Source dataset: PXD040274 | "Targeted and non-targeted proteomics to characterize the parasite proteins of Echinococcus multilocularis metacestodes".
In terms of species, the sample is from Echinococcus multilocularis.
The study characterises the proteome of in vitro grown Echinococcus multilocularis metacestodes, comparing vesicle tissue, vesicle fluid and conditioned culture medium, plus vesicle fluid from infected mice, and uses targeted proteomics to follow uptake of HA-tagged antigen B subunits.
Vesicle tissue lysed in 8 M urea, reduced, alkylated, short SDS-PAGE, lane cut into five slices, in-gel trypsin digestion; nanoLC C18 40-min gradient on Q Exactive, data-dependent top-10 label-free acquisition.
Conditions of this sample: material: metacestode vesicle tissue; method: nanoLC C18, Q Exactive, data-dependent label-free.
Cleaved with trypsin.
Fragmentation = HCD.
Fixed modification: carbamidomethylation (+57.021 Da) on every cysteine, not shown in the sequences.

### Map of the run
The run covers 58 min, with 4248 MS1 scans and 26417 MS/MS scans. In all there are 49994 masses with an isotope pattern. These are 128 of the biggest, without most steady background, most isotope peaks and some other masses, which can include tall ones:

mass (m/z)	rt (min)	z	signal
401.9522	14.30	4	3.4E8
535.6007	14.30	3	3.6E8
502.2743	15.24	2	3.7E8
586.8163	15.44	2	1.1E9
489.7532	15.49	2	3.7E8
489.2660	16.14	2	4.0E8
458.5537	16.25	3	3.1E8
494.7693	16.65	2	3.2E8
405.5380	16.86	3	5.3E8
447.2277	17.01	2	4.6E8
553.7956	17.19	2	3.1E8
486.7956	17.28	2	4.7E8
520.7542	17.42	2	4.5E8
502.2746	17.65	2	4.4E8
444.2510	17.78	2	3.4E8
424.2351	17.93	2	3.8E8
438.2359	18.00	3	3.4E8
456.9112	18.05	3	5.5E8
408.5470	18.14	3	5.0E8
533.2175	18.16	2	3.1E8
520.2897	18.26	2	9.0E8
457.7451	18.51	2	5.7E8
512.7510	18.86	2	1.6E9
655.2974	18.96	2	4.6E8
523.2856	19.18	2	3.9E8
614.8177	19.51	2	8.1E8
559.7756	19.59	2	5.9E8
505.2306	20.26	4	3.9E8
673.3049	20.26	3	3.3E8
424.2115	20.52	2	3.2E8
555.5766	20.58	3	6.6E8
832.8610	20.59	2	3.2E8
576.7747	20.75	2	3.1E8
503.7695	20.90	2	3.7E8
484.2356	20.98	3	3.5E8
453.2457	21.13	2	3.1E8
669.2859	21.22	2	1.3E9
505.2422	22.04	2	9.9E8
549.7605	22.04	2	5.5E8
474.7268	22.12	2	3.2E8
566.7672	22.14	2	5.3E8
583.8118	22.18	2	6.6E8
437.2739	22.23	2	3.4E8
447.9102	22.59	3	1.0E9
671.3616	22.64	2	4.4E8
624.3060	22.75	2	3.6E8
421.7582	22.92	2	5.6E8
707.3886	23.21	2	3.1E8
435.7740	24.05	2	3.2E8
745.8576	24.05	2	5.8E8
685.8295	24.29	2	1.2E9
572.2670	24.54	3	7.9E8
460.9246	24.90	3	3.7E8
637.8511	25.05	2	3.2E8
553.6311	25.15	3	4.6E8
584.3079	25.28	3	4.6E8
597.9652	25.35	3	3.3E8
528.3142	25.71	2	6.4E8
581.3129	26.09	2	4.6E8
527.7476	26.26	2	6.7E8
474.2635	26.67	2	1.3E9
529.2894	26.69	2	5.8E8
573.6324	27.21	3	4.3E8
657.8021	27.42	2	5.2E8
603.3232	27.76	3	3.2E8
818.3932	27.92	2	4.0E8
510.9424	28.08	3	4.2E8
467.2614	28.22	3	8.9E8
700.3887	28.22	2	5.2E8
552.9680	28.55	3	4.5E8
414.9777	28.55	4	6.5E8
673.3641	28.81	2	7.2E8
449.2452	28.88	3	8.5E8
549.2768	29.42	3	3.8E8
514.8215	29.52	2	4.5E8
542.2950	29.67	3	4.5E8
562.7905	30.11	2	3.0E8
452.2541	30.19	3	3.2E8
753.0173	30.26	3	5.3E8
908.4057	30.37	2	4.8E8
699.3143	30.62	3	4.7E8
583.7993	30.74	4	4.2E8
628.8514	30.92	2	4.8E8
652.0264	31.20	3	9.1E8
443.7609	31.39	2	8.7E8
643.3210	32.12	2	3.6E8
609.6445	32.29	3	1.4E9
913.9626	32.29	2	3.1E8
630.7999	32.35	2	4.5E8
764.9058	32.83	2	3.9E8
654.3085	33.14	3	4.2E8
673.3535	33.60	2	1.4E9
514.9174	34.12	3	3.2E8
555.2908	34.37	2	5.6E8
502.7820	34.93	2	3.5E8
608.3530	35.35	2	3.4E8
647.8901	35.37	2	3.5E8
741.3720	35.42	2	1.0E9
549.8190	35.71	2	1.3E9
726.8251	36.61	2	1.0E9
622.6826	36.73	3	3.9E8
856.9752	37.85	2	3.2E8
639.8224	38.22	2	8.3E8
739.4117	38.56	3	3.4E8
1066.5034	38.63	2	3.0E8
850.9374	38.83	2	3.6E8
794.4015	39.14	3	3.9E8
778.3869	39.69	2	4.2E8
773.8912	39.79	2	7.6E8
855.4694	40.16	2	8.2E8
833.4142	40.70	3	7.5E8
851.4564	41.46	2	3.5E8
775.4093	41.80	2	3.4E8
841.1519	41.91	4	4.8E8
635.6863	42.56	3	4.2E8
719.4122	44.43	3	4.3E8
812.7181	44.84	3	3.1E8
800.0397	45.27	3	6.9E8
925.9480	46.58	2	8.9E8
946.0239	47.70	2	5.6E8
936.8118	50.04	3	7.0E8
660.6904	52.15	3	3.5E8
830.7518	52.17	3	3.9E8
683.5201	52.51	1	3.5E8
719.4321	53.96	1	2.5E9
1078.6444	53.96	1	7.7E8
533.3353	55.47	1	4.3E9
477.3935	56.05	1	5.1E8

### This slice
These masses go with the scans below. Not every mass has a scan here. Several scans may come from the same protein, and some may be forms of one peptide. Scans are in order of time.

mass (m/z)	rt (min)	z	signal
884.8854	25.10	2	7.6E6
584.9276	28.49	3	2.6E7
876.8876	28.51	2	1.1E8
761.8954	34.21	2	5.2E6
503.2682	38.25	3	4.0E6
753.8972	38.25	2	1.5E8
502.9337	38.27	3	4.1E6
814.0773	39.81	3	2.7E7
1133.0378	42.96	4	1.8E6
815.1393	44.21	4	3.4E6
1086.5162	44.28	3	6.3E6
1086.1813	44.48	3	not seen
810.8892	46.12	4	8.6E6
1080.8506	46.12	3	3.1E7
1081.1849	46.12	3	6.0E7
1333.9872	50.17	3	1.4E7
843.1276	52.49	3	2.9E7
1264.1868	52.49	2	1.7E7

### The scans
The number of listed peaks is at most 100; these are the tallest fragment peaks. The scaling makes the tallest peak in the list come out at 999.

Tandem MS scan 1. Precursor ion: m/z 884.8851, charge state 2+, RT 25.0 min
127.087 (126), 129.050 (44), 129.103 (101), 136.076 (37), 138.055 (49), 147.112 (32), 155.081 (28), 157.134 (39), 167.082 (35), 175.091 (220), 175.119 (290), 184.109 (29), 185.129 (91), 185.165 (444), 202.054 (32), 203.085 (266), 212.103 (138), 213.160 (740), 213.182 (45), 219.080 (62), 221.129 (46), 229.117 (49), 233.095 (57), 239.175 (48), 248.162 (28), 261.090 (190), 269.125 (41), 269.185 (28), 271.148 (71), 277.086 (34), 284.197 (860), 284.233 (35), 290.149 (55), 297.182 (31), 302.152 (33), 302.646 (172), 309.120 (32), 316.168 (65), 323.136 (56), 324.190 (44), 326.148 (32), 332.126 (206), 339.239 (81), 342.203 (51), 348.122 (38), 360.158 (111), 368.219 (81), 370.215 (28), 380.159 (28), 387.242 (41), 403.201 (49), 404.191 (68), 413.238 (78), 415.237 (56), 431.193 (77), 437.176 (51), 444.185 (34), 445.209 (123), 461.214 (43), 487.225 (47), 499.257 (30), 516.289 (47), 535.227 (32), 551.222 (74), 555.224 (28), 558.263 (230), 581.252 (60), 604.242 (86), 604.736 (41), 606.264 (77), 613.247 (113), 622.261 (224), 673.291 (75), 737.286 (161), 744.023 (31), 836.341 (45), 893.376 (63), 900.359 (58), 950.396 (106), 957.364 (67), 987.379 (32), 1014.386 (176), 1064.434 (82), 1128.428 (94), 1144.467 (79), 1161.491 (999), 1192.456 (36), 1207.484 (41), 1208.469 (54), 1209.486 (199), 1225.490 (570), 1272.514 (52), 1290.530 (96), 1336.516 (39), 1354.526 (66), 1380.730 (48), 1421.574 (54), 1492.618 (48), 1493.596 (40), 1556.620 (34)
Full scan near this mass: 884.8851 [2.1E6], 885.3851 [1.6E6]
What each peak is: 1161.491 is y11-CH4SO, 284.197 is b3, 213.160 is b2, 1225.490 is y11, 185.165 is a2, 175.119 is y1, 203.085 is int AM, 558.263 is y5-CH4SO, 622.261 is y5, 175.091 is int AM-CO, 332.126 is int AME, 261.090 is int ME, 1014.386 is y9, 737.286 is y6, 212.103 is int PN, 445.209 is int LAME, 613.247 is y11++, 950.396 is y9-CH4SO, 1290.530 is y12-CH4SO, 1128.428 is y10, 185.129 is int LA, 604.242 is y5-H2O, 1064.434 is y10-CH4SO, 673.291 is y6-CH4SO, 551.222 is y4, 404.191 is y3, 957.364 is y8, 1354.526 is y12, 316.168 is int LAM, 893.376 is y8-CH4SO, 219.080 is int AM(ox), 581.252 is y11-CH4SO++, 900.359 is y7, 233.095 is int ME-CO, 415.237 is b4, 290.149 is y2, 1421.574 is y13-CH4SO, 1208.469 is y11-NH3, 1492.618 is y14-CH4SO, 487.225 is y4-CH4SO, 604.736 is y11-NH3++, 387.242 is a4, 269.125 is int PNG, 1207.484 is y11-H2O, 1336.516 is y12-H2O, 157.134 is int LA-CO, 136.076 is imm. Y, 1556.620 is y14, 326.148 is int PNGG, 184.109 is int PN-CO
Proposed peptide: VLAMEPNGGYDAM(ox)NDR [very strong]

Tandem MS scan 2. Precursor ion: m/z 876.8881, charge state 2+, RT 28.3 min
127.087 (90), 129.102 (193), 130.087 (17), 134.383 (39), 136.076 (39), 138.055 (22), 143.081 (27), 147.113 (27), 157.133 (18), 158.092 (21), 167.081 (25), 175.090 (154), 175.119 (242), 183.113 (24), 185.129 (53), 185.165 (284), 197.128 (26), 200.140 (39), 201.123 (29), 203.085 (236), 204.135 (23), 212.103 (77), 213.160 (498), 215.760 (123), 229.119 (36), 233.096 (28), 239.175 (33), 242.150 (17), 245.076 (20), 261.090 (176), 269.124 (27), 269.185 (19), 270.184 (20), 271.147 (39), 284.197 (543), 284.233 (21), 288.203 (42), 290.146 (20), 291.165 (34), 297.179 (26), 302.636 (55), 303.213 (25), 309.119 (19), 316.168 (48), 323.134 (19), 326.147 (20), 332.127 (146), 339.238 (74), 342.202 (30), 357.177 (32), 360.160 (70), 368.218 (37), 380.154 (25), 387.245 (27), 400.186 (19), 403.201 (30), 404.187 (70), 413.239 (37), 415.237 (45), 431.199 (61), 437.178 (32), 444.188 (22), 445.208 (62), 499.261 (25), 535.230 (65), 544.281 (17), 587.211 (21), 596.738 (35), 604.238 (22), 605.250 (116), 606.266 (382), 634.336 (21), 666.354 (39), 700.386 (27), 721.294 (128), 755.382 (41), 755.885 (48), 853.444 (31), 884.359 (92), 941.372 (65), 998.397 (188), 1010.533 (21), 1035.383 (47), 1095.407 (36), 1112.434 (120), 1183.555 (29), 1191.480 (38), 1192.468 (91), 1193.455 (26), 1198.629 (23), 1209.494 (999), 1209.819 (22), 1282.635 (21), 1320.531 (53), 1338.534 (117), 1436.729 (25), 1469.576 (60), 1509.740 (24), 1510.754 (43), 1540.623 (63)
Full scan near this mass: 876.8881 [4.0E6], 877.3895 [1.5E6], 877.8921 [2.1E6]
Relative to scan 1, the neutral mass is about 15.99 Da lighter. Shared peaks include that scan's b2, b3, b4, y1, y2 and y3. Shifted by that mass: that scan's y4 to 535.230, y5 to 606.266, y6 to 721.294, y7 to 884.359, y8 to 941.372.
What each peak is: 1209.494 is y11, 284.197 is b3, 213.160 is b2, 606.266 is y5, 185.165 is a2, 175.119 is y1, 203.085 is int AM, 998.397 is y9, 261.090 is int ME, 175.090 is int AM-CO, 332.127 is int AME, 721.294 is y6, 1112.434 is y10, 1338.534 is y12, 605.250 is y11++, 884.359 is y7, 1192.468 is y11-NH3, 212.103 is int PN, 404.187 is y3, 941.372 is y8, 535.230 is y4, 1540.623 is y14, 445.208 is int LAME, 1469.576 is y13, 1320.531 is y12-H2O, 185.129 is int LA, 316.168 is int LAM, 415.237 is b4, 755.382 is b7, 136.076 is imm. Y, 1191.480 is y11-H2O, 1095.407 is y10-NH3, 596.738 is y11-NH3++, 233.096 is int ME-CO, 269.124 is int PNG, 387.245 is a4, 604.238 is int PNGGYD, 158.092 is y1-NH3, 290.146 is y2, 326.147 is int PNGG, 157.133 is int LA-CO, 544.281 is b5
Proposed peptide: VLAMEPNGGYDAMNDR [very strong]

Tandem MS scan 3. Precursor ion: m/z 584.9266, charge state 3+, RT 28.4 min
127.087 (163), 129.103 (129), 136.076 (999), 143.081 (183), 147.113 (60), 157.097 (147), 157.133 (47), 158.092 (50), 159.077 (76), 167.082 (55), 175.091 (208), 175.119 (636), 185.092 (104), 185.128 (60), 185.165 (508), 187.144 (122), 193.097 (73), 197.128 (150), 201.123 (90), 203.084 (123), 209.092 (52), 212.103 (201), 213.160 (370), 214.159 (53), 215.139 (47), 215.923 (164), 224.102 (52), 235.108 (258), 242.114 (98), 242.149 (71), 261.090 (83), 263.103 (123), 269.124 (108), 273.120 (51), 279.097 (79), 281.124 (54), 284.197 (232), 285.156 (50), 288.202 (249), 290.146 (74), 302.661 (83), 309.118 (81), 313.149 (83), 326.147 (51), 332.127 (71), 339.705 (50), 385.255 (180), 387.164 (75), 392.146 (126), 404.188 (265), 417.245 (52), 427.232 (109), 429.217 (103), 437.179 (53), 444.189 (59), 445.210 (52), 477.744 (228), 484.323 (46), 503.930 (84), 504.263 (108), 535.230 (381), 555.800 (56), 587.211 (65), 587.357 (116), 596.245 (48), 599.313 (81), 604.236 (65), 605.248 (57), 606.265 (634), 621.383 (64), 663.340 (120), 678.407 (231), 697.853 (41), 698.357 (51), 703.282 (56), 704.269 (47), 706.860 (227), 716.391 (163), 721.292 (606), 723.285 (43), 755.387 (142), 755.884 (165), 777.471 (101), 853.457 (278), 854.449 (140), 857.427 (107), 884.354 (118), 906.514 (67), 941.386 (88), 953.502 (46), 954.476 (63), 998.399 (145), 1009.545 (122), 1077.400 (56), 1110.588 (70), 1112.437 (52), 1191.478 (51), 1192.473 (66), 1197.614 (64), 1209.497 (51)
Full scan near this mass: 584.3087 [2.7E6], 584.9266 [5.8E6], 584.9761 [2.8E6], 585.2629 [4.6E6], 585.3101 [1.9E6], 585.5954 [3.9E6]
Same neutral mass as scan 2, in a different charge state and at about the same time. The peaks in common include that scan's y5, y6, y7, y8, y9, y10, y11 and y11++.
What each peak is: 136.076 is imm. Y, 175.119 is y1, 606.265 is y5, 721.292 is y6, 185.165 is a2, 535.230 is y4, 213.160 is b2, 404.188 is y3, 284.197 is b3, 175.091 is int AM-CO, 212.103 is int PN, 998.399 is y9, 203.084 is int AM, 884.354 is y7, 269.124 is int PNG, 941.386 is y8, 261.090 is int ME, 279.097 is int YD, 387.164 is y3-NH3, 290.146 is y2, 332.127 is int AME, 1192.473 is y11-NH3, 604.236 is int PNGGYD, 185.128 is int LA, 605.248 is y11++, 703.282 is y6-H2O, 1112.437 is y10, 445.210 is int LAME, 326.147 is int PNGG, 1209.497 is y11, 1191.478 is y11-H2O, 273.120 is y2-NH3, 158.092 is y1-NH3, 596.245 is y11-H2O++, 157.133 is int LA-CO, 704.269 is y6-NH3
Proposed peptide: VLAMEPNGGYDAMNDR [very strong]
Likely co-fragmented peptide: AAVPSGASTGVHEAVELR [z=3] - 143.081 is b2, 242.149 is b3, 288.202 is y2, 417.245 is y3, 716.391 is y6, 853.457 is y7, 1009.545 is y9, 1110.588 is y10, 1197.614 is y11

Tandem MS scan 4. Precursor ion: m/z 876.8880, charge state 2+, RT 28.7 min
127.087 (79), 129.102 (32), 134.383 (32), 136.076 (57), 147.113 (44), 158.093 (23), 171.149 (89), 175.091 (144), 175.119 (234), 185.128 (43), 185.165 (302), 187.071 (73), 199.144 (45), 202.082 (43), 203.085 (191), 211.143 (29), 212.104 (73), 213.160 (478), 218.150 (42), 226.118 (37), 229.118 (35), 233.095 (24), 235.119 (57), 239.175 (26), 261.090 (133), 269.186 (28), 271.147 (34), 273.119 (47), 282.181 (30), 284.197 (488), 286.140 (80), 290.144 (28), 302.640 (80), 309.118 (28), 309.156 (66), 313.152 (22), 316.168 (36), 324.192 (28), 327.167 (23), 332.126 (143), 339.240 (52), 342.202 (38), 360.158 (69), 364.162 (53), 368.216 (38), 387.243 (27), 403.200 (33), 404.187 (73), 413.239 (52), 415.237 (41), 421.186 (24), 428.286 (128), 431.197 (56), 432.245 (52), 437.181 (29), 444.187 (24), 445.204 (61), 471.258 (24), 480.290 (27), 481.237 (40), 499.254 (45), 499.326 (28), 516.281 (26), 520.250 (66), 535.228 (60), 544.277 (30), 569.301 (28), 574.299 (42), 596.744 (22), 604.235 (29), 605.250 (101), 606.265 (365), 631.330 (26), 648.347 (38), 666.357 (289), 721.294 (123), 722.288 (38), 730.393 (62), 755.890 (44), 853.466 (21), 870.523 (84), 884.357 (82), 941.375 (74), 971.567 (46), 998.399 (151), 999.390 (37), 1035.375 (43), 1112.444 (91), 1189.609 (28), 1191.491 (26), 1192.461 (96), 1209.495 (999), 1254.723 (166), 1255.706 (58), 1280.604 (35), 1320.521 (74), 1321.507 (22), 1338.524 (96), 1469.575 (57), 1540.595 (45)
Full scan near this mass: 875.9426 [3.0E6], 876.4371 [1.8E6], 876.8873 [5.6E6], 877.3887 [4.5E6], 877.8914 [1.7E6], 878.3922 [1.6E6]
The same precursor as scan 2 and at about the same time. Recurring here: scan 2's y7, y8, y9, y10, y11, y11++, y12 and y13.
What each peak is: 1209.495 is y11, 284.197 is b3, 213.160 is b2, 606.265 is y5, 185.165 is a2, 175.119 is y1, 203.085 is int AM, 998.399 is y9, 175.091 is int AM-CO, 332.126 is int AME, 261.090 is int ME, 721.294 is y6, 605.250 is y11++, 1338.524 is y12, 1192.461 is y11-NH3, 1112.444 is y10, 884.357 is y7, 1320.521 is y12-H2O, 941.375 is y8, 404.187 is y3, 212.104 is int PN, 187.071 is int DA, 535.228 is y4, 1469.575 is y13, 136.076 is imm. Y, 273.119 is y2-NH3, 185.128 is int LA, 415.237 is b4, 316.168 is int LAM, 544.277 is b5, 604.235 is int PNGGYD, 290.144 is y2, 387.243 is a4, 1191.491 is y11-H2O, 516.281 is a5, 233.095 is int ME-CO, 158.093 is y1-NH3, 596.744 is y11-NH3++, 1321.507 is y12-NH3
Proposed peptide: VLAMEPNGGYDAMNDR [very strong]

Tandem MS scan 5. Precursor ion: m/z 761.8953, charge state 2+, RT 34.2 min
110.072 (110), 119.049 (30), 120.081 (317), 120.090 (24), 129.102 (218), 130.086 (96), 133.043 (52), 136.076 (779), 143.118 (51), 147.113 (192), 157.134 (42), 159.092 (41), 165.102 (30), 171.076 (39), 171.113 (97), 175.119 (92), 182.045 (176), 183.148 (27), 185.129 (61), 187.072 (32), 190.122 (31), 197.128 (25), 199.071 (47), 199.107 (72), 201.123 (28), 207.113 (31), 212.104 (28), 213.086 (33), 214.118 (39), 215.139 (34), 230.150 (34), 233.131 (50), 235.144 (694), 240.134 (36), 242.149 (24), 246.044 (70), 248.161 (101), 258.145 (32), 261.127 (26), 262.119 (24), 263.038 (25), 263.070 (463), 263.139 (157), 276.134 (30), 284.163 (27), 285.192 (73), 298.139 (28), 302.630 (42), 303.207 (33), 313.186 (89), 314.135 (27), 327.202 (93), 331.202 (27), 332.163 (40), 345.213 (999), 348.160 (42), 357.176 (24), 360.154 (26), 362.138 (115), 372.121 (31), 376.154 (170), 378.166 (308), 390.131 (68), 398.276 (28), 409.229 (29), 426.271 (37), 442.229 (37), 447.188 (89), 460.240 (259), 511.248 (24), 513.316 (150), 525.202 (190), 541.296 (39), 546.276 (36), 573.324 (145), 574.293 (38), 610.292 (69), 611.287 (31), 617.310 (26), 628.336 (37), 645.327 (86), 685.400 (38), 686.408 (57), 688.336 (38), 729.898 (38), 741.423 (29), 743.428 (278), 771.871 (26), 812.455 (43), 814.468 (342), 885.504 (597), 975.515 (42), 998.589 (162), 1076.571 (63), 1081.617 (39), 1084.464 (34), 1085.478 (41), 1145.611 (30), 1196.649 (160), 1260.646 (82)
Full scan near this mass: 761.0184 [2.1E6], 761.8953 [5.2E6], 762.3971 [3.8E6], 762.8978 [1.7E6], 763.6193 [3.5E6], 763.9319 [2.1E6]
What each peak is: 345.213 is y3, 136.076 is imm. Y, 235.144 is a2, 885.504 is y9, 263.070 is int DM(ox), 814.468 is y8, 378.166 is b3, 743.428 is y7, 460.240 is y4, 129.102 is y1-H2O, 147.113 is y1, 525.202 is b4, 376.154 is int DM(ox)I, 998.589 is y10, 1196.649 is y12-CH4SO, 263.139 is b2, 573.324 is y5, 362.138 is int VDM(ox), 248.161 is y2, 171.113 is int GI, 130.086 is y1-NH3, 327.202 is y3-H2O, 447.188 is int DM(ox)IA, 313.186 is int IAAG, 645.327 is b6-CH4SO, 1260.646 is y12, 199.107 is int PT, 185.129 is int IA, 686.408 is y6, 143.118 is int GI-CO, 233.131 is int M(ox)I-CO, 157.134 is int IA-CO, 332.163 is int M(ox)IA, 729.898 is prec-CH4SO++, 442.229 is y4-H2O, 230.150 is y2-H2O, 213.086 is int DP, 314.135 is int DPT, 360.154 is b3-H2O, 261.127 is int M(ox)I, 242.149 is int AGI
Proposed peptide: YVDM(ox)IAAGIIDPTK [very strong]

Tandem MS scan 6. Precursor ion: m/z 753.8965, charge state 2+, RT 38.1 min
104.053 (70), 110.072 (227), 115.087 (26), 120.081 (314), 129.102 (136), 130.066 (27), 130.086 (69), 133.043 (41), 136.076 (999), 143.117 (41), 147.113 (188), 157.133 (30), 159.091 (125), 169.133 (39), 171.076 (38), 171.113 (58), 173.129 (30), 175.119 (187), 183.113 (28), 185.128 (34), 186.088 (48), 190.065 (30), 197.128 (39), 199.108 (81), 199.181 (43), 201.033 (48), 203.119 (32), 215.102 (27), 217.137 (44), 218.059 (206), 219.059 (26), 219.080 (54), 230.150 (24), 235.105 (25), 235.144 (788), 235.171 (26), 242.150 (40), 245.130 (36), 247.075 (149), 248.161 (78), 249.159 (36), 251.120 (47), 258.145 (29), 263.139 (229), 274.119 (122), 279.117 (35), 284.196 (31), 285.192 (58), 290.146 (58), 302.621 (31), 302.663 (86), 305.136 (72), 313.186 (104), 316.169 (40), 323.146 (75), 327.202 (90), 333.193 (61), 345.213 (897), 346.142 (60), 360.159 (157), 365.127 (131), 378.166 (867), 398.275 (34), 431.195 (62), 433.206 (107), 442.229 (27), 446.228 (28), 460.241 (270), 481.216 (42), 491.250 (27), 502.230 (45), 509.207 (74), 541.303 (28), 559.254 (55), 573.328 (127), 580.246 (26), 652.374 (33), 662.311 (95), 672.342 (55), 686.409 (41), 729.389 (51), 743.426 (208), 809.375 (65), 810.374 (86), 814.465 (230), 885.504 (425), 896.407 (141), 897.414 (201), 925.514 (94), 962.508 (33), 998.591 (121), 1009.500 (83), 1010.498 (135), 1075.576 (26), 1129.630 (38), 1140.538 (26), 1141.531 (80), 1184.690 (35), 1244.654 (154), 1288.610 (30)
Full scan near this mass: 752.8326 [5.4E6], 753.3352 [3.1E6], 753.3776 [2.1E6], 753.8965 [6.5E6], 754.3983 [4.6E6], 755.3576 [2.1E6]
Compared with scan 5, the neutral mass is about 16.00 Da lighter. Recurring here: that scan's y3, y4, y5, y6, y7, y8, y9 and y10. Moved by the same mass: scan 5's b4 to 509.207, y12 to 1244.654.
What each peak is: 136.076 is imm. Y, 345.213 is y3, 378.166 is b3, 235.144 is a2, 885.504 is y9, 460.241 is y4, 814.465 is y8, 263.139 is b2, 743.426 is y7, 147.113 is y1, 360.159 is b3-H2O, 1244.654 is y12, 247.075 is int DM, 129.102 is y1-H2O, 573.328 is y5, 998.591 is y10, 313.186 is int IAAG, 327.202 is y3-H2O, 199.108 is int PT, 248.161 is y2, 509.207 is b4, 104.053 is imm. M, 130.086 is y1-NH3, 431.195 is int DMIA, 346.142 is int VDM, 171.113 is int GI, 219.080 is int DM-CO, 686.409 is y6, 143.117 is int GI-CO, 242.150 is int AGI, 316.169 is int MIA, 1129.630 is y11, 245.130 is b2-H2O, 185.128 is int IA, 284.196 is int GII, 157.133 is int IA-CO, 442.229 is y4-H2O, 215.102 is int VD, 230.150 is y2-H2O
Proposed peptide: YVDMIAAGIIDPTK [very strong]

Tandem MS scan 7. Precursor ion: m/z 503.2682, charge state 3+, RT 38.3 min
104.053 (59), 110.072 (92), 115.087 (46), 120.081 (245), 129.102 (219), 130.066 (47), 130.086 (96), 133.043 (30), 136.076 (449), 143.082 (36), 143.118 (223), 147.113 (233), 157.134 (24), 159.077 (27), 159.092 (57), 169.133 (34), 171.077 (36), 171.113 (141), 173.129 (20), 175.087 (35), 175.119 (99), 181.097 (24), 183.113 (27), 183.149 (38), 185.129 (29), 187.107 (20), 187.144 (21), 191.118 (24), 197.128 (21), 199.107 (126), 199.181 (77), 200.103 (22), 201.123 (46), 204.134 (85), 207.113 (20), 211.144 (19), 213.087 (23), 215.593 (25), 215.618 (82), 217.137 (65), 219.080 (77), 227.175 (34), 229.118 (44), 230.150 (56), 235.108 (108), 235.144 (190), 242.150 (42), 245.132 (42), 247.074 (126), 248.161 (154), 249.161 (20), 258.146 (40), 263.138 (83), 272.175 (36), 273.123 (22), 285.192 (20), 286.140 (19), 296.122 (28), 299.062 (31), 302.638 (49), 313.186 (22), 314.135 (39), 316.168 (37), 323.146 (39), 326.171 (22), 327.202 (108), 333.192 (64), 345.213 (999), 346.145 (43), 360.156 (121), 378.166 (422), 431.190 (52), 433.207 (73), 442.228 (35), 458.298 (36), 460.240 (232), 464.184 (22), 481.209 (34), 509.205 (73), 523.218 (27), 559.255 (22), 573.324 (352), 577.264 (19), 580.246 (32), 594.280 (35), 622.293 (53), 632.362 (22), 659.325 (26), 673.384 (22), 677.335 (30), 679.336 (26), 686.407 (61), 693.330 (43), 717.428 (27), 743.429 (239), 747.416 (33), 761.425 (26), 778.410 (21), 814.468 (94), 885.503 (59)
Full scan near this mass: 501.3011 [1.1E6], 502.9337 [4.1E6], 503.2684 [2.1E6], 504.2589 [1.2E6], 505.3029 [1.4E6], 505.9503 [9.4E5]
What each peak is: 345.213 is y3, 136.076 is imm. Y, 378.166 is b3, 573.324 is y5, 743.429 is y7, 147.113 is y1, 460.240 is y4, 143.118 is int GI-CO, 129.102 is y1-H2O, 235.144 is a2, 248.161 is y2, 171.113 is int GI, 199.107 is int PT, 247.074 is int DM, 360.156 is b3-H2O, 327.202 is y3-H2O, 130.086 is y1-NH3, 814.468 is y8, 263.138 is b2, 219.080 is int DM-CO, 199.181 is int II-CO, 509.205 is b4, 686.407 is y6, 104.053 is imm. M, 885.503 is y9, 230.150 is y2-H2O, 622.293 is b5, 201.123 is int ID-CO, 115.087 is int AA-CO, 229.118 is int ID, 346.145 is int VDM, 693.330 is b6, 245.132 is b2-H2O, 242.150 is int AGI, 314.135 is int DPT, 316.168 is int MIA, 143.082 is int AA, 442.228 is y4-H2O, 227.175 is int II, 481.209 is a4, 185.129 is int IA, 296.122 is int DPT-H2O, 181.097 is int PT-H2O, 157.134 is int IA-CO, 213.087 is int DP, 200.103 is int AAG, 326.171 is int IDP, 313.186 is int IAAG
Proposed peptide: YVDMIAAGIIDPTK via the M+1 peak [very strong]

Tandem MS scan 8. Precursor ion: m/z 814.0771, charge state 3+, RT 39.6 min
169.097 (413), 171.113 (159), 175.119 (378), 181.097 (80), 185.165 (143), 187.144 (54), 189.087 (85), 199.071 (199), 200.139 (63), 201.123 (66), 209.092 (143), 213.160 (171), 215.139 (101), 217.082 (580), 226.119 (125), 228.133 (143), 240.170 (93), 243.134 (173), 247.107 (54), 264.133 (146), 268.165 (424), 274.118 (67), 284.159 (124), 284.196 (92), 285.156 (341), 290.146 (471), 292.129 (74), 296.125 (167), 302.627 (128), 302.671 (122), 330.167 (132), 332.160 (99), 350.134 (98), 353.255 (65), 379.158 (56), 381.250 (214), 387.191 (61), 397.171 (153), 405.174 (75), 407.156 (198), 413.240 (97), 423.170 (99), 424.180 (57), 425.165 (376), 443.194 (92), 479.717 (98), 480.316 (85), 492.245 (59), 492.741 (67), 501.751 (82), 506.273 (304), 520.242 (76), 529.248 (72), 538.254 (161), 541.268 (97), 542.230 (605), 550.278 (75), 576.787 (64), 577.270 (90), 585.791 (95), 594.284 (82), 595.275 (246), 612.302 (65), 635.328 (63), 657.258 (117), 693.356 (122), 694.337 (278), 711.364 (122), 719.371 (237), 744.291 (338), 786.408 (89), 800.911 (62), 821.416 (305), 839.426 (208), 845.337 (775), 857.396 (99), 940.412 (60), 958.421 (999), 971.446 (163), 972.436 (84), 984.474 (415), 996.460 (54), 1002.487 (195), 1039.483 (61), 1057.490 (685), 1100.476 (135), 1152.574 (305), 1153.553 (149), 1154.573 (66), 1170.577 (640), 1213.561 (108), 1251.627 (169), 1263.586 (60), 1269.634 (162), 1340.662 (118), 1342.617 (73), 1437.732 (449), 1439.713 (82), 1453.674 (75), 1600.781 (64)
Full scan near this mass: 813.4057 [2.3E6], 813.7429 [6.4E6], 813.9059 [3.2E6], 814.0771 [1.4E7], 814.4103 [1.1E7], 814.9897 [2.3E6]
What each peak is: none made
Proposed peptide: no reliable match
Part of the spectrum fits: AVIELENYGMPFSR [z=2] - 171.113 is b2, 175.119 is y1, 284.196 is b3, 413.240 is b4, 506.273 is y4, 694.337 is y6, 857.396 is y7, 971.446 is y8, 1100.476 is y9, 1213.561 is y10, 1342.617 is y11

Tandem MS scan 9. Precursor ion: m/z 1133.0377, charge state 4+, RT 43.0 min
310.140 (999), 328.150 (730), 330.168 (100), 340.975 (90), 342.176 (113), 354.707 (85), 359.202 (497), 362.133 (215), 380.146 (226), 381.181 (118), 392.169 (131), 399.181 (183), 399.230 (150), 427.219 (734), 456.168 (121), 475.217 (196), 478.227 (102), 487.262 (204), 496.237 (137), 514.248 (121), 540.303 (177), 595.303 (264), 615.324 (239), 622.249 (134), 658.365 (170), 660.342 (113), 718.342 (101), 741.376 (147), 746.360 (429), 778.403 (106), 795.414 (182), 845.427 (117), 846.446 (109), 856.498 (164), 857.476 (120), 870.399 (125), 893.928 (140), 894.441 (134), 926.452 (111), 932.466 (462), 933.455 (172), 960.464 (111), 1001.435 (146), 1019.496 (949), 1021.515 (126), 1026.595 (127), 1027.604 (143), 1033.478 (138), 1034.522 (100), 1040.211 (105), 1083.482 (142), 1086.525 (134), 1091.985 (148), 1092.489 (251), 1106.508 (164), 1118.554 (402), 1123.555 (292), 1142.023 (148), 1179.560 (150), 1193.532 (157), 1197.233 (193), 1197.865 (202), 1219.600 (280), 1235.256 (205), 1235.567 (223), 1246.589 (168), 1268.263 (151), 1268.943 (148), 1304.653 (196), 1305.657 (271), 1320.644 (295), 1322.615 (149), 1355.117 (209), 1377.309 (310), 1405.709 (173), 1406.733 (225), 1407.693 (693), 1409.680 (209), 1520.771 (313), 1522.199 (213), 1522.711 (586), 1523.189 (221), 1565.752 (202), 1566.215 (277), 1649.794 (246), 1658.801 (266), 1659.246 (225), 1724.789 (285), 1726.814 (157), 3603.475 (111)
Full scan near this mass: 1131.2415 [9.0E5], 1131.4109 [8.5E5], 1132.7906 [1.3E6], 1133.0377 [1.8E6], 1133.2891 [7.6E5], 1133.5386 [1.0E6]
What each peak is: none made
Proposed peptide: no reliable match

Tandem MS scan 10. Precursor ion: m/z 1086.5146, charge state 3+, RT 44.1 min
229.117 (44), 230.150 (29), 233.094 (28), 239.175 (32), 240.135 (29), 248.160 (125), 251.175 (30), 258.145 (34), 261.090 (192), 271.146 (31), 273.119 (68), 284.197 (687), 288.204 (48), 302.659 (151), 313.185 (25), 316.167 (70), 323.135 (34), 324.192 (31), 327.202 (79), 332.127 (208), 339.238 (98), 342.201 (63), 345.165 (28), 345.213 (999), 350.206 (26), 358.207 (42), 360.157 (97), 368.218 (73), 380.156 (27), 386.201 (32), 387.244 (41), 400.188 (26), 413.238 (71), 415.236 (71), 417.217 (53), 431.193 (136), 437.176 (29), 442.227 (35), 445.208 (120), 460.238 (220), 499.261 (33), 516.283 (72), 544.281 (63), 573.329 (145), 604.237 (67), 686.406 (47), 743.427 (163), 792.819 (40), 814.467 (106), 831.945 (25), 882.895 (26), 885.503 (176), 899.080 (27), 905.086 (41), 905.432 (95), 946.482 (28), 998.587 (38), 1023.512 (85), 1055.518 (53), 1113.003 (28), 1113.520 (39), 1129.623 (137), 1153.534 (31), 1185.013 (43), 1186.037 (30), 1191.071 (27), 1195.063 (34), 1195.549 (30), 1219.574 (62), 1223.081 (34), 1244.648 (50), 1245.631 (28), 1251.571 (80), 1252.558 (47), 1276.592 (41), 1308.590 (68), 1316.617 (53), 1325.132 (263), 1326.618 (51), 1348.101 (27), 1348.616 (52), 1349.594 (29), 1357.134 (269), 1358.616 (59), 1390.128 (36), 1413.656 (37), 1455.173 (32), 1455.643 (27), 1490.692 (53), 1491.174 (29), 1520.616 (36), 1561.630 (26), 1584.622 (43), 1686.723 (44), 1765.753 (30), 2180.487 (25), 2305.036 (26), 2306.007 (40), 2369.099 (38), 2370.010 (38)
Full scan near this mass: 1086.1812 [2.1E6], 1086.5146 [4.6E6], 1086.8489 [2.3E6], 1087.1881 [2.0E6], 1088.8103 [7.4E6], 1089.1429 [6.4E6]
What each peak is: 345.213 is y3, 284.197 is b3, 1357.134 is y25++, 1325.132 is y25-CH4SO++, 460.238 is y4, 332.127 is int AME, 261.090 is int ME, 885.503 is y9, 743.427 is y7, 573.329 is y5, 1129.623 is y11, 431.193 is int DMIA, 248.160 is y2, 445.208 is int LAME, 814.467 is y8, 360.157 is int DMI, 1023.512 is y19-CH4SO++, 1251.571 is y23++, 327.202 is y3-H2O, 516.283 is a5, 415.236 is b4, 316.167 is int LAM, 1308.590 is y24++, 604.237 is int PNGGYD, 544.281 is b5, 342.201 is int IID, 1055.518 is y19++, 1348.616 is y25-NH3++, 1244.648 is y12, 686.406 is y6, 229.117 is int ID, 387.244 is a4, 998.587 is y10, 1390.128 is b26-H2O++, 442.227 is y4-H2O, 1223.081 is y22++, 1186.037 is y21-NH3++, 230.150 is y2-H2O, 946.482 is y17++, 233.094 is int ME-CO, 1191.071 is y22-CH4SO++, 313.185 is int IAAG, 831.945 is y15++
Proposed peptide: VLAMEPNGGYDAM(ox)NDRYVDMIAAGIIDPTK via the M+1 peak [very strong]

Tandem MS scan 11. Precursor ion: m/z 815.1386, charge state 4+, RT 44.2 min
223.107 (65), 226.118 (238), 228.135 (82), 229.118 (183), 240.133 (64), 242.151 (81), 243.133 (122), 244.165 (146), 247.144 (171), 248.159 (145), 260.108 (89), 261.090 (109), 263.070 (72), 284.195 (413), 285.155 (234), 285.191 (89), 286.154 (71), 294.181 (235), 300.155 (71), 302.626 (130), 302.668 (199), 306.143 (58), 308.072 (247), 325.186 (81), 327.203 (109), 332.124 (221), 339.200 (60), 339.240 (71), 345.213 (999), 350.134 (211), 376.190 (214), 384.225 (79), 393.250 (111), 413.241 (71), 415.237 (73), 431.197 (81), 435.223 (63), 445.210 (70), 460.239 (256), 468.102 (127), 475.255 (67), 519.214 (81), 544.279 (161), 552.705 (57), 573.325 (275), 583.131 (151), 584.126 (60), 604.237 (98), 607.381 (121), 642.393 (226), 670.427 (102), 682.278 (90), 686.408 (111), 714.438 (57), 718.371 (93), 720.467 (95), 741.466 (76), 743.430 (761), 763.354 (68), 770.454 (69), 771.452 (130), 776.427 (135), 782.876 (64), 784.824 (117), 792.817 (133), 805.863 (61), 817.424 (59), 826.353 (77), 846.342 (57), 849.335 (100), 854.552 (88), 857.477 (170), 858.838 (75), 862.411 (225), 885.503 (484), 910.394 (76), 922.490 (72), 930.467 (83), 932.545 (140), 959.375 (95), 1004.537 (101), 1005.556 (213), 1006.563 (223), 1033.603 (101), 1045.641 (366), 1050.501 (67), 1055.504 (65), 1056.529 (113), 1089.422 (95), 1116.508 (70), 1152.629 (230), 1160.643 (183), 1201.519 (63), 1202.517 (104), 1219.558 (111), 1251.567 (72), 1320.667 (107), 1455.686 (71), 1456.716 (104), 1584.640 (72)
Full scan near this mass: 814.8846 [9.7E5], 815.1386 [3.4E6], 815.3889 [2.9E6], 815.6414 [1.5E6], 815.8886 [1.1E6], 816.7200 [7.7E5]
What each peak is: 345.213 is y3, 743.430 is y7, 885.503 is y9, 284.195 is b3, 573.325 is y5, 460.239 is y4, 332.124 is int AME, 350.134 is int YDA, 544.279 is b5, 248.159 is y2, 686.408 is y6, 327.203 is y3-H2O, 1202.517 is b12-NH3 isotope, 604.237 is int PNGGYD, 242.151 is int AGI, 415.237 is b4, 1251.567 is y23++, 445.210 is int LAME, 1055.504 is y19++, 1201.519 is b12-NH3
Proposed peptide: VLAMEPNGGYDAMNDRYVDM(ox)IAAGIIDPTK via the M+1 peak [weak]; alternatively VLAMEPNGGYDAM(ox)NDRYVDMIAAGIIDPTK via the M+1 peak [very weak]; alternatively VLAMEPN(deam)GGYDAMNDRYVDM(ox)IAAGIIDPTK [very weak]

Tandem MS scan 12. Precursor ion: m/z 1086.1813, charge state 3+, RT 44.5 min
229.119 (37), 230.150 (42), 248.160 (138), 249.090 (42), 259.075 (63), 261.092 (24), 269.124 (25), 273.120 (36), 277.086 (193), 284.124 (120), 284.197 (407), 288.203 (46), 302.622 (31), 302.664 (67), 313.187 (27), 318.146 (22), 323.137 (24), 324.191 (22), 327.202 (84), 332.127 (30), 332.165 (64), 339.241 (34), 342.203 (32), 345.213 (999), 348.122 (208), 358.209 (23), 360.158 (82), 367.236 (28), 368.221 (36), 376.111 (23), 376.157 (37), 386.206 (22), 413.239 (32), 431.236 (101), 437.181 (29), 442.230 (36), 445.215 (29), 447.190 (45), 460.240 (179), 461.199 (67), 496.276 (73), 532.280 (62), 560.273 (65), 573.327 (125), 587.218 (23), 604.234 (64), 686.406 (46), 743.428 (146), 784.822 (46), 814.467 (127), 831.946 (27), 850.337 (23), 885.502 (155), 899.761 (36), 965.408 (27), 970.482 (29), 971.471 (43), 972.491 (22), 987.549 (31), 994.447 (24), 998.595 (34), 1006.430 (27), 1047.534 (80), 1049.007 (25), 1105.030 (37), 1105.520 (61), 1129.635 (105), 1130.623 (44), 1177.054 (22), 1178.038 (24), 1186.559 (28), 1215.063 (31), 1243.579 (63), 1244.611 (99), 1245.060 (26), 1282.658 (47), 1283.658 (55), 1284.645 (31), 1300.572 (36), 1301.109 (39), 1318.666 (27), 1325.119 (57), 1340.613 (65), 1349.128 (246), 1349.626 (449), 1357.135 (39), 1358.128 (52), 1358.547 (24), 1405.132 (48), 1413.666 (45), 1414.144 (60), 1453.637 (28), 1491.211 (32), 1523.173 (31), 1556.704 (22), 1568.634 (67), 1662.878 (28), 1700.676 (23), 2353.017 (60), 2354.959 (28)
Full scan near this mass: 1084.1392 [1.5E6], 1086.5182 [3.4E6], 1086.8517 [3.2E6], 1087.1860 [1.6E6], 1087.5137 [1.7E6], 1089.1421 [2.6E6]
Relative to scan 5, this peptide measures about 1733.75 Da heavier. The peaks in common include scan 5's y3, y4, y5, y6, y7, y8, y9 and y10.
What each peak is: 345.213 is y3, 1349.626 is y25++ isotope, 284.197 is b3, 1349.128 is y25++, 348.122 is int AM(ox)E, 277.086 is int M(ox)E, 460.240 is y4, 885.502 is y9, 743.428 is y7, 248.160 is y2, 814.467 is y8, 573.327 is y5, 1129.635 is y11, 431.236 is b4, 327.202 is y3-H2O, 360.158 is int DMI, 1047.534 is y19++, 496.276 is b5-CH4SO, 560.273 is b5, 1340.613 is y25-NH3++, 332.165 is int LAM(ox), 604.234 is int PNGGYD, 259.075 is int M(ox)E-H2O, 1243.579 is y23++, 532.280 is a5, 1405.132 is y26-NH3++, 686.406 is y6, 1413.666 is y26++, 249.090 is int M(ox)E-CO, 230.150 is y2-H2O, 1105.030 is y20++, 229.119 is int ID, 442.230 is y4-H2O, 998.595 is y10, 342.203 is int IID, 1215.063 is y22++, 1186.559 is y21++, 1662.878 is y15, 367.236 is b4-CH4SO, 831.946 is y15++, 313.187 is int IAAG, 269.124 is int PNG, 1178.038 is y21-NH3++
Proposed peptide: VLAM(ox)EPNGGYDAMNDRYVDMIAAGIIDPTK [very strong]

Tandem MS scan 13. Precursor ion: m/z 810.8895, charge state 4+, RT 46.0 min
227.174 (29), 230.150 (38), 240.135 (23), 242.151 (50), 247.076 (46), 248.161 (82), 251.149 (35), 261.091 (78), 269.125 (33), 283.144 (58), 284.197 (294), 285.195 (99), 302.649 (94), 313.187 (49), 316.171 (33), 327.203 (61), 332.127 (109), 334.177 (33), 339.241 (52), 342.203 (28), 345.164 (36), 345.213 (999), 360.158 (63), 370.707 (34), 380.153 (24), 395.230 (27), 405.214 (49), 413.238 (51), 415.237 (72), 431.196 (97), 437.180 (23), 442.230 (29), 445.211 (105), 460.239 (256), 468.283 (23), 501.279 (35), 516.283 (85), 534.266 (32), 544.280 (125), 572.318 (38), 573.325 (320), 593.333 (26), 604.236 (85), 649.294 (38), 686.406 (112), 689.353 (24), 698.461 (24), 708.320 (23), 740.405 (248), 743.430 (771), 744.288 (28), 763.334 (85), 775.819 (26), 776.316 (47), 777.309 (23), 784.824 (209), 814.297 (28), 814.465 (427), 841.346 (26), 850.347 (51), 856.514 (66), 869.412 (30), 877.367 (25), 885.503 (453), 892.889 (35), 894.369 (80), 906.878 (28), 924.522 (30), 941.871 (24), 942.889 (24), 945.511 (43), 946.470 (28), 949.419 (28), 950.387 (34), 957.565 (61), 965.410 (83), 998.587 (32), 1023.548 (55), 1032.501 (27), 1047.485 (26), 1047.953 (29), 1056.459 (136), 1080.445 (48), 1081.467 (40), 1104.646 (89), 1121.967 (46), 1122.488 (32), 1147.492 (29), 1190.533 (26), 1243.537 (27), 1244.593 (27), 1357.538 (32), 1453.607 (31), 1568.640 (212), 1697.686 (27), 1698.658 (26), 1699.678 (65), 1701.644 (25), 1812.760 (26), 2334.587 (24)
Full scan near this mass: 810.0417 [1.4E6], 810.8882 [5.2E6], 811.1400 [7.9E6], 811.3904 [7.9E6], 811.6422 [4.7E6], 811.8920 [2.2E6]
Relative to scan 12, this peptide measures about 15.99 Da lighter. Recurring here: scan 12's y3, y4, y5, y6, y7, y8, y9 and y10. Moved by the same mass: that scan's b4 to 415.237, b5 to 544.280.
What each peak is: 345.213 is y3, 743.430 is y7, 885.503 is y9, 814.465 is y8, 573.325 is y5, 284.197 is b3, 460.239 is y4, 1056.459 is b19++, 544.280 is b5, 686.406 is y6, 332.127 is int AME, 445.211 is int LAME, 431.196 is int DMIA, 516.283 is a5, 604.236 is int PNGGYD, 248.161 is y2, 261.091 is int ME, 415.237 is b4, 360.158 is int DMI, 327.203 is y3-H2O, 242.151 is int AGI, 313.187 is int IAAG, 247.076 is int DM, 230.150 is y2-H2O, 316.171 is int LAM, 269.125 is int PNG, 998.587 is y10, 534.266 is int DRYV, 869.412 is b9, 442.230 is y4-H2O, 227.174 is int II, 1047.953 is b19-NH3++, 342.203 is int IID, 949.419 is b17++
Proposed peptide: VLAMEPNGGYDAMNDRYVDMIAAGIIDPTK [very strong]

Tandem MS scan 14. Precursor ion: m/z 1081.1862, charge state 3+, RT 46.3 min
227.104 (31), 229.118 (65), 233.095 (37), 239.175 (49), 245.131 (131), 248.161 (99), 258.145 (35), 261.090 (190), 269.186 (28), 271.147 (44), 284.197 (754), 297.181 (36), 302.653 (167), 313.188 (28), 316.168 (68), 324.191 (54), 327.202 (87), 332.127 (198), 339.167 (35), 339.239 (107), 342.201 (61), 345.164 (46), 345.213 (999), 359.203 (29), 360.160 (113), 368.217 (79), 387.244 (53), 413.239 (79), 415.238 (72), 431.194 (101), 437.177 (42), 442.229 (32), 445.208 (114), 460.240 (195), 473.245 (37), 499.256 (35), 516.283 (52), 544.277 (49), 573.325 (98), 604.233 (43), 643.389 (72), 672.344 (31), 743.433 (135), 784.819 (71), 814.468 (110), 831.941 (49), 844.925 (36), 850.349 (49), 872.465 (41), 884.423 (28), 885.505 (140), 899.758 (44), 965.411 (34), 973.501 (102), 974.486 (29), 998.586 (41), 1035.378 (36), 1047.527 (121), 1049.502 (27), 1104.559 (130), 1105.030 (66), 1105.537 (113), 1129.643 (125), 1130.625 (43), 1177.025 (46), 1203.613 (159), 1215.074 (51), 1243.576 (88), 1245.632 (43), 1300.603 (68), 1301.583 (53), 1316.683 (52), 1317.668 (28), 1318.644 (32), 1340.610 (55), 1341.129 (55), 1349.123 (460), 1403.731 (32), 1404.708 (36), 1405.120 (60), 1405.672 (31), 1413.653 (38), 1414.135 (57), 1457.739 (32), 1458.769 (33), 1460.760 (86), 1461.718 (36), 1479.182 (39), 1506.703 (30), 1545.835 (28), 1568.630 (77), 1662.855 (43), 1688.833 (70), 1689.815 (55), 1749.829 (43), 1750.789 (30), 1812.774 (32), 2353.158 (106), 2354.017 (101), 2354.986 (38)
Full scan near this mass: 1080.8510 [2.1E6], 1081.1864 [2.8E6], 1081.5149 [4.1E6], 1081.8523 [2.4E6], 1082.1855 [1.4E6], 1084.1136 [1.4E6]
What each peak is: 345.213 is y3, 284.197 is b3, 1349.123 is y25++, 332.127 is int AME, 460.240 is y4, 261.090 is int ME, 885.505 is y9, 743.433 is y7, 245.131 is int MI, 1129.643 is y11, 1047.527 is y19++, 445.208 is int LAME, 360.160 is int DMI, 1105.537 is y20++ isotope, 814.468 is y8, 431.194 is int DMIA, 248.161 is y2, 573.325 is y5, 1243.576 is y23++, 327.202 is y3-H2O, 415.238 is b4, 1300.603 is y24++, 316.168 is int LAM, 1105.030 is y20++, 229.118 is int ID, 342.201 is int IID, 1405.120 is y26-NH3++, 1340.610 is y25-NH3++, 387.244 is a4, 516.283 is a5, 1215.074 is y22++, 544.277 is b5, 831.941 is y15++, 604.233 is int PNGGYD, 998.586 is y10, 1479.182 is y27++, 1413.653 is y26++, 233.095 is int ME-CO, 442.229 is y4-H2O, 227.104 is int EP, 313.188 is int IAAG
Proposed peptide: VLAMEPNGGYDAMNDRYVDMIAAGIIDPTK via the M+1 peak [very strong]

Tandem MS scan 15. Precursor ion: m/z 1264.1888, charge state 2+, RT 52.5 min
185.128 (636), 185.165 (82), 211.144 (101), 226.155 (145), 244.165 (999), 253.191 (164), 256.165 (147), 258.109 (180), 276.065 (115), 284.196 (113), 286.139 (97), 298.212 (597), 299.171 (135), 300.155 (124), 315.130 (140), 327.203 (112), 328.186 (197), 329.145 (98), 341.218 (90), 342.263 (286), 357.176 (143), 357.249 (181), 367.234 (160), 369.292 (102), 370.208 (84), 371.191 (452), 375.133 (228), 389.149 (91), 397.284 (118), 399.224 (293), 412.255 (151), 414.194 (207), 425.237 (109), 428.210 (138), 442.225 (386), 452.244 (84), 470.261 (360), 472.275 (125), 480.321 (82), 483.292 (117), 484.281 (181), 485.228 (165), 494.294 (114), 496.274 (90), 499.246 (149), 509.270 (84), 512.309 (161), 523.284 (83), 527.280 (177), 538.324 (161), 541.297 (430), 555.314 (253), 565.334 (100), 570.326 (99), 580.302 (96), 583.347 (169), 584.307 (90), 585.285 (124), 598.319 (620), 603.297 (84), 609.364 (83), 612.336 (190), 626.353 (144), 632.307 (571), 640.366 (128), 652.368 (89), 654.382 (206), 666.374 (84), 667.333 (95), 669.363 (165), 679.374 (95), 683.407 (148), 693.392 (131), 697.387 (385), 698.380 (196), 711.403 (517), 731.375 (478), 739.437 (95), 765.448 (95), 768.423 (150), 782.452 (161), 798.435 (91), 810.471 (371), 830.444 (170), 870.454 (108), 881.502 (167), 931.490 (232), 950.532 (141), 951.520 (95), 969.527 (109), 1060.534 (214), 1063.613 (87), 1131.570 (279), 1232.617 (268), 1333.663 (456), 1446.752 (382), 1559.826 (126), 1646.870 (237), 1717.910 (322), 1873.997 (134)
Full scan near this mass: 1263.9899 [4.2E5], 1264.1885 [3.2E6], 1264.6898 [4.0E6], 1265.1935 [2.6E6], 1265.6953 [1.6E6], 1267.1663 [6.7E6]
What each peak is: 244.165 is y2, 185.128 is b2, 298.212 is b3, 632.307 is y5, 711.403 is b8, 731.375 is y6, 1333.663 is y12, 1446.752 is y13, 810.471 is b9, 1717.910 is y16, 399.224 is int ALVD, 1131.570 is y10, 1232.617 is y11, 1646.870 is y15, 931.490 is y8, 375.133 is int VCD, 1060.534 is y9, 654.382 is b7, 328.186 is int LVD, 357.249 is y3, 258.109 is int DAA, 830.444 is y7, 583.347 is b6, 881.502 is b10, 512.309 is b5, 683.407 is a8, 226.155 is y2-H2O, 357.176 is int VDAA, 950.532 is b11-H2O, 315.130 is int DAAG, 299.171 is int AAGV, 1873.997 is y18, 693.392 is b8-H2O, 1559.826 is y14, 472.275 is y4, 397.284 is b4, 276.065 is int CD, 494.294 is b5-H2O, 284.196 is int ALV, 211.144 is int IP, 565.334 is b6-H2O, 286.139 is int VDA, 667.333 is y12++, 389.149 is int CDI, 1063.613 is b12-H2O
Proposed peptide: IALVDAAGVASLLTTAETVVCDIPK [very strong]

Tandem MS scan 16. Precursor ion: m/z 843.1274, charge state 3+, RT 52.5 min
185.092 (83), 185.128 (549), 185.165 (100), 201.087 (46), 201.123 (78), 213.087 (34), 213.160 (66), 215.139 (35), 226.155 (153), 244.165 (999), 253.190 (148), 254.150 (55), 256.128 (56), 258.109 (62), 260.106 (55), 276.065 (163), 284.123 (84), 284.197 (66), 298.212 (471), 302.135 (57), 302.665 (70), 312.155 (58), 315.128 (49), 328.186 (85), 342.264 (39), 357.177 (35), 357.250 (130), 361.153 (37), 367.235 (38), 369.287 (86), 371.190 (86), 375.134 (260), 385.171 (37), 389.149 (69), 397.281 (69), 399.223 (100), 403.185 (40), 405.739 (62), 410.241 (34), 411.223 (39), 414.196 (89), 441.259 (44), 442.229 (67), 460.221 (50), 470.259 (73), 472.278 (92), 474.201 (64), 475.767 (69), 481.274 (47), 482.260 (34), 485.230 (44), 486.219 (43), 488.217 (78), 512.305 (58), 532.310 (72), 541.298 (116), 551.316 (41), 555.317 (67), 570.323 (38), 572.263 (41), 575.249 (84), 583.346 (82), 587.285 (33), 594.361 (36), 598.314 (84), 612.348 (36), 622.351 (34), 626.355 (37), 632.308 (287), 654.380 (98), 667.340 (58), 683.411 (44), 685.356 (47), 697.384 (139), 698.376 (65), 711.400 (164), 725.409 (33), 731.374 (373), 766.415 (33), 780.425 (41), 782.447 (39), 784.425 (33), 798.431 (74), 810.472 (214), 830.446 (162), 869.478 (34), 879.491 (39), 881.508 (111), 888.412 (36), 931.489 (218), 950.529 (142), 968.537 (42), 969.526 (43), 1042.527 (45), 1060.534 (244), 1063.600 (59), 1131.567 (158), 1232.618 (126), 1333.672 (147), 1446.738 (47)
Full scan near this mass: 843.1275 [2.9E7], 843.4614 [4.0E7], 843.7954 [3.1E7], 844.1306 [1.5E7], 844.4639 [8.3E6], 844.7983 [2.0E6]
The same neutral mass as scan 15, at another charge and at about the same time. Shared peaks include scan 15's y7, y8, y9, y10, y11, y12, y12++ and y13.
What each peak is: 244.165 is y2, 185.128 is b2, 298.212 is b3, 731.374 is y6, 632.308 is y5, 375.134 is int VCD, 1060.534 is y9, 931.489 is y8, 810.472 is b9, 711.400 is b8, 276.065 is int CD, 830.446 is y7, 1131.567 is y10, 226.155 is y2-H2O, 1333.672 is y12, 950.529 is b11-H2O, 357.250 is y3, 1232.618 is y11, 881.508 is b10, 185.165 is int LV-CO, 399.223 is int ALVD, 654.380 is b7, 472.278 is y4, 369.287 is a4, 328.186 is int LVD, 284.123 is int TAE-H2O, 583.346 is b6, 488.217 is int VCDI, 201.123 is int SL, 397.281 is b4, 389.149 is int CDI, 284.197 is int ALV, 213.160 is int LV, 474.201 is int VVCD, 258.109 is int DAA, 1063.600 is b12-H2O, 667.340 is y12++, 512.305 is b5, 302.135 is int TAE, 260.106 is int VC, 460.221 is int TVVC, 315.128 is int DAAG, 1446.738 is y13, 201.087 is int AE, 1042.527 is y9-H2O, 683.411 is a8, 968.537 is b11, 780.425 is y14++, 403.185 is int TTAE, 215.139 is int LT, 357.177 is int VDAA
Proposed peptide: IALVDAAGVASLLTTAETVVCDIPK [very strong]

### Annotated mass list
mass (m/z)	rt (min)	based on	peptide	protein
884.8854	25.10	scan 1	VLAMEPNGGYDAM(ox)NDR	Heat shock protein 60 (A0A068XUP7)
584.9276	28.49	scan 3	VLAMEPNGGYDAMNDR	Heat shock protein 60 (A0A068XUP7)
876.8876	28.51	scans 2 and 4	VLAMEPNGGYDAMNDR	Heat shock protein 60 (A0A068XUP7)
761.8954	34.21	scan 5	YVDM(ox)IAAGIIDPTK	Heat shock protein 60 (A0A068XUP7)
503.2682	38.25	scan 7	YVDMIAAGIIDPTK via the M+1 peak	Heat shock protein 60 (A0A068XUP7)
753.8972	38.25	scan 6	YVDMIAAGIIDPTK	Heat shock protein 60 (A0A068XUP7)
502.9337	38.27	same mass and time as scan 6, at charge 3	YVDMIAAGIIDPTK	Heat shock protein 60 (A0A068XUP7)
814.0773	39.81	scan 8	unassigned	-
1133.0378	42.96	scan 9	unassigned	-
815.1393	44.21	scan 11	VLAMEPNGGYDAMNDRYVDM(ox)IAAGIIDPTK via the M+1 peak (modification uncertain)	Heat shock protein 60 (A0A068XUP7)
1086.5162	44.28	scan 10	VLAMEPNGGYDAM(ox)NDRYVDMIAAGIIDPTK via the M+1 peak	Heat shock protein 60 (A0A068XUP7)
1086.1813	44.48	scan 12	VLAM(ox)EPNGGYDAMNDRYVDMIAAGIIDPTK	Heat shock protein 60 (A0A068XUP7)
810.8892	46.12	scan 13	VLAMEPNGGYDAMNDRYVDMIAAGIIDPTK	Heat shock protein 60 (A0A068XUP7)
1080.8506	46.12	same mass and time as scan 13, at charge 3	VLAMEPNGGYDAMNDRYVDMIAAGIIDPTK	Heat shock protein 60 (A0A068XUP7)
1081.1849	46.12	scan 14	VLAMEPNGGYDAMNDRYVDMIAAGIIDPTK via the M+1 peak	Heat shock protein 60 (A0A068XUP7)
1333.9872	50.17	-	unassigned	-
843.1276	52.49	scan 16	IALVDAAGVASLLTTAETVVCDIPK	Heat shock protein 60 (A0A068XUP7)
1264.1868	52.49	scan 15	IALVDAAGVASLLTTAETVVCDIPK	Heat shock protein 60 (A0A068XUP7)

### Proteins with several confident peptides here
- Scans 1, 2, 3, 4, 5, 6, 7, 10, 11, 12, 13, 14, 15 and 16: 4 peptides of Heat shock protein 60 (EmuJ_001190900, A0A068XUP7). These scans cover residues 490-519 and 523-547 of its 568 residues.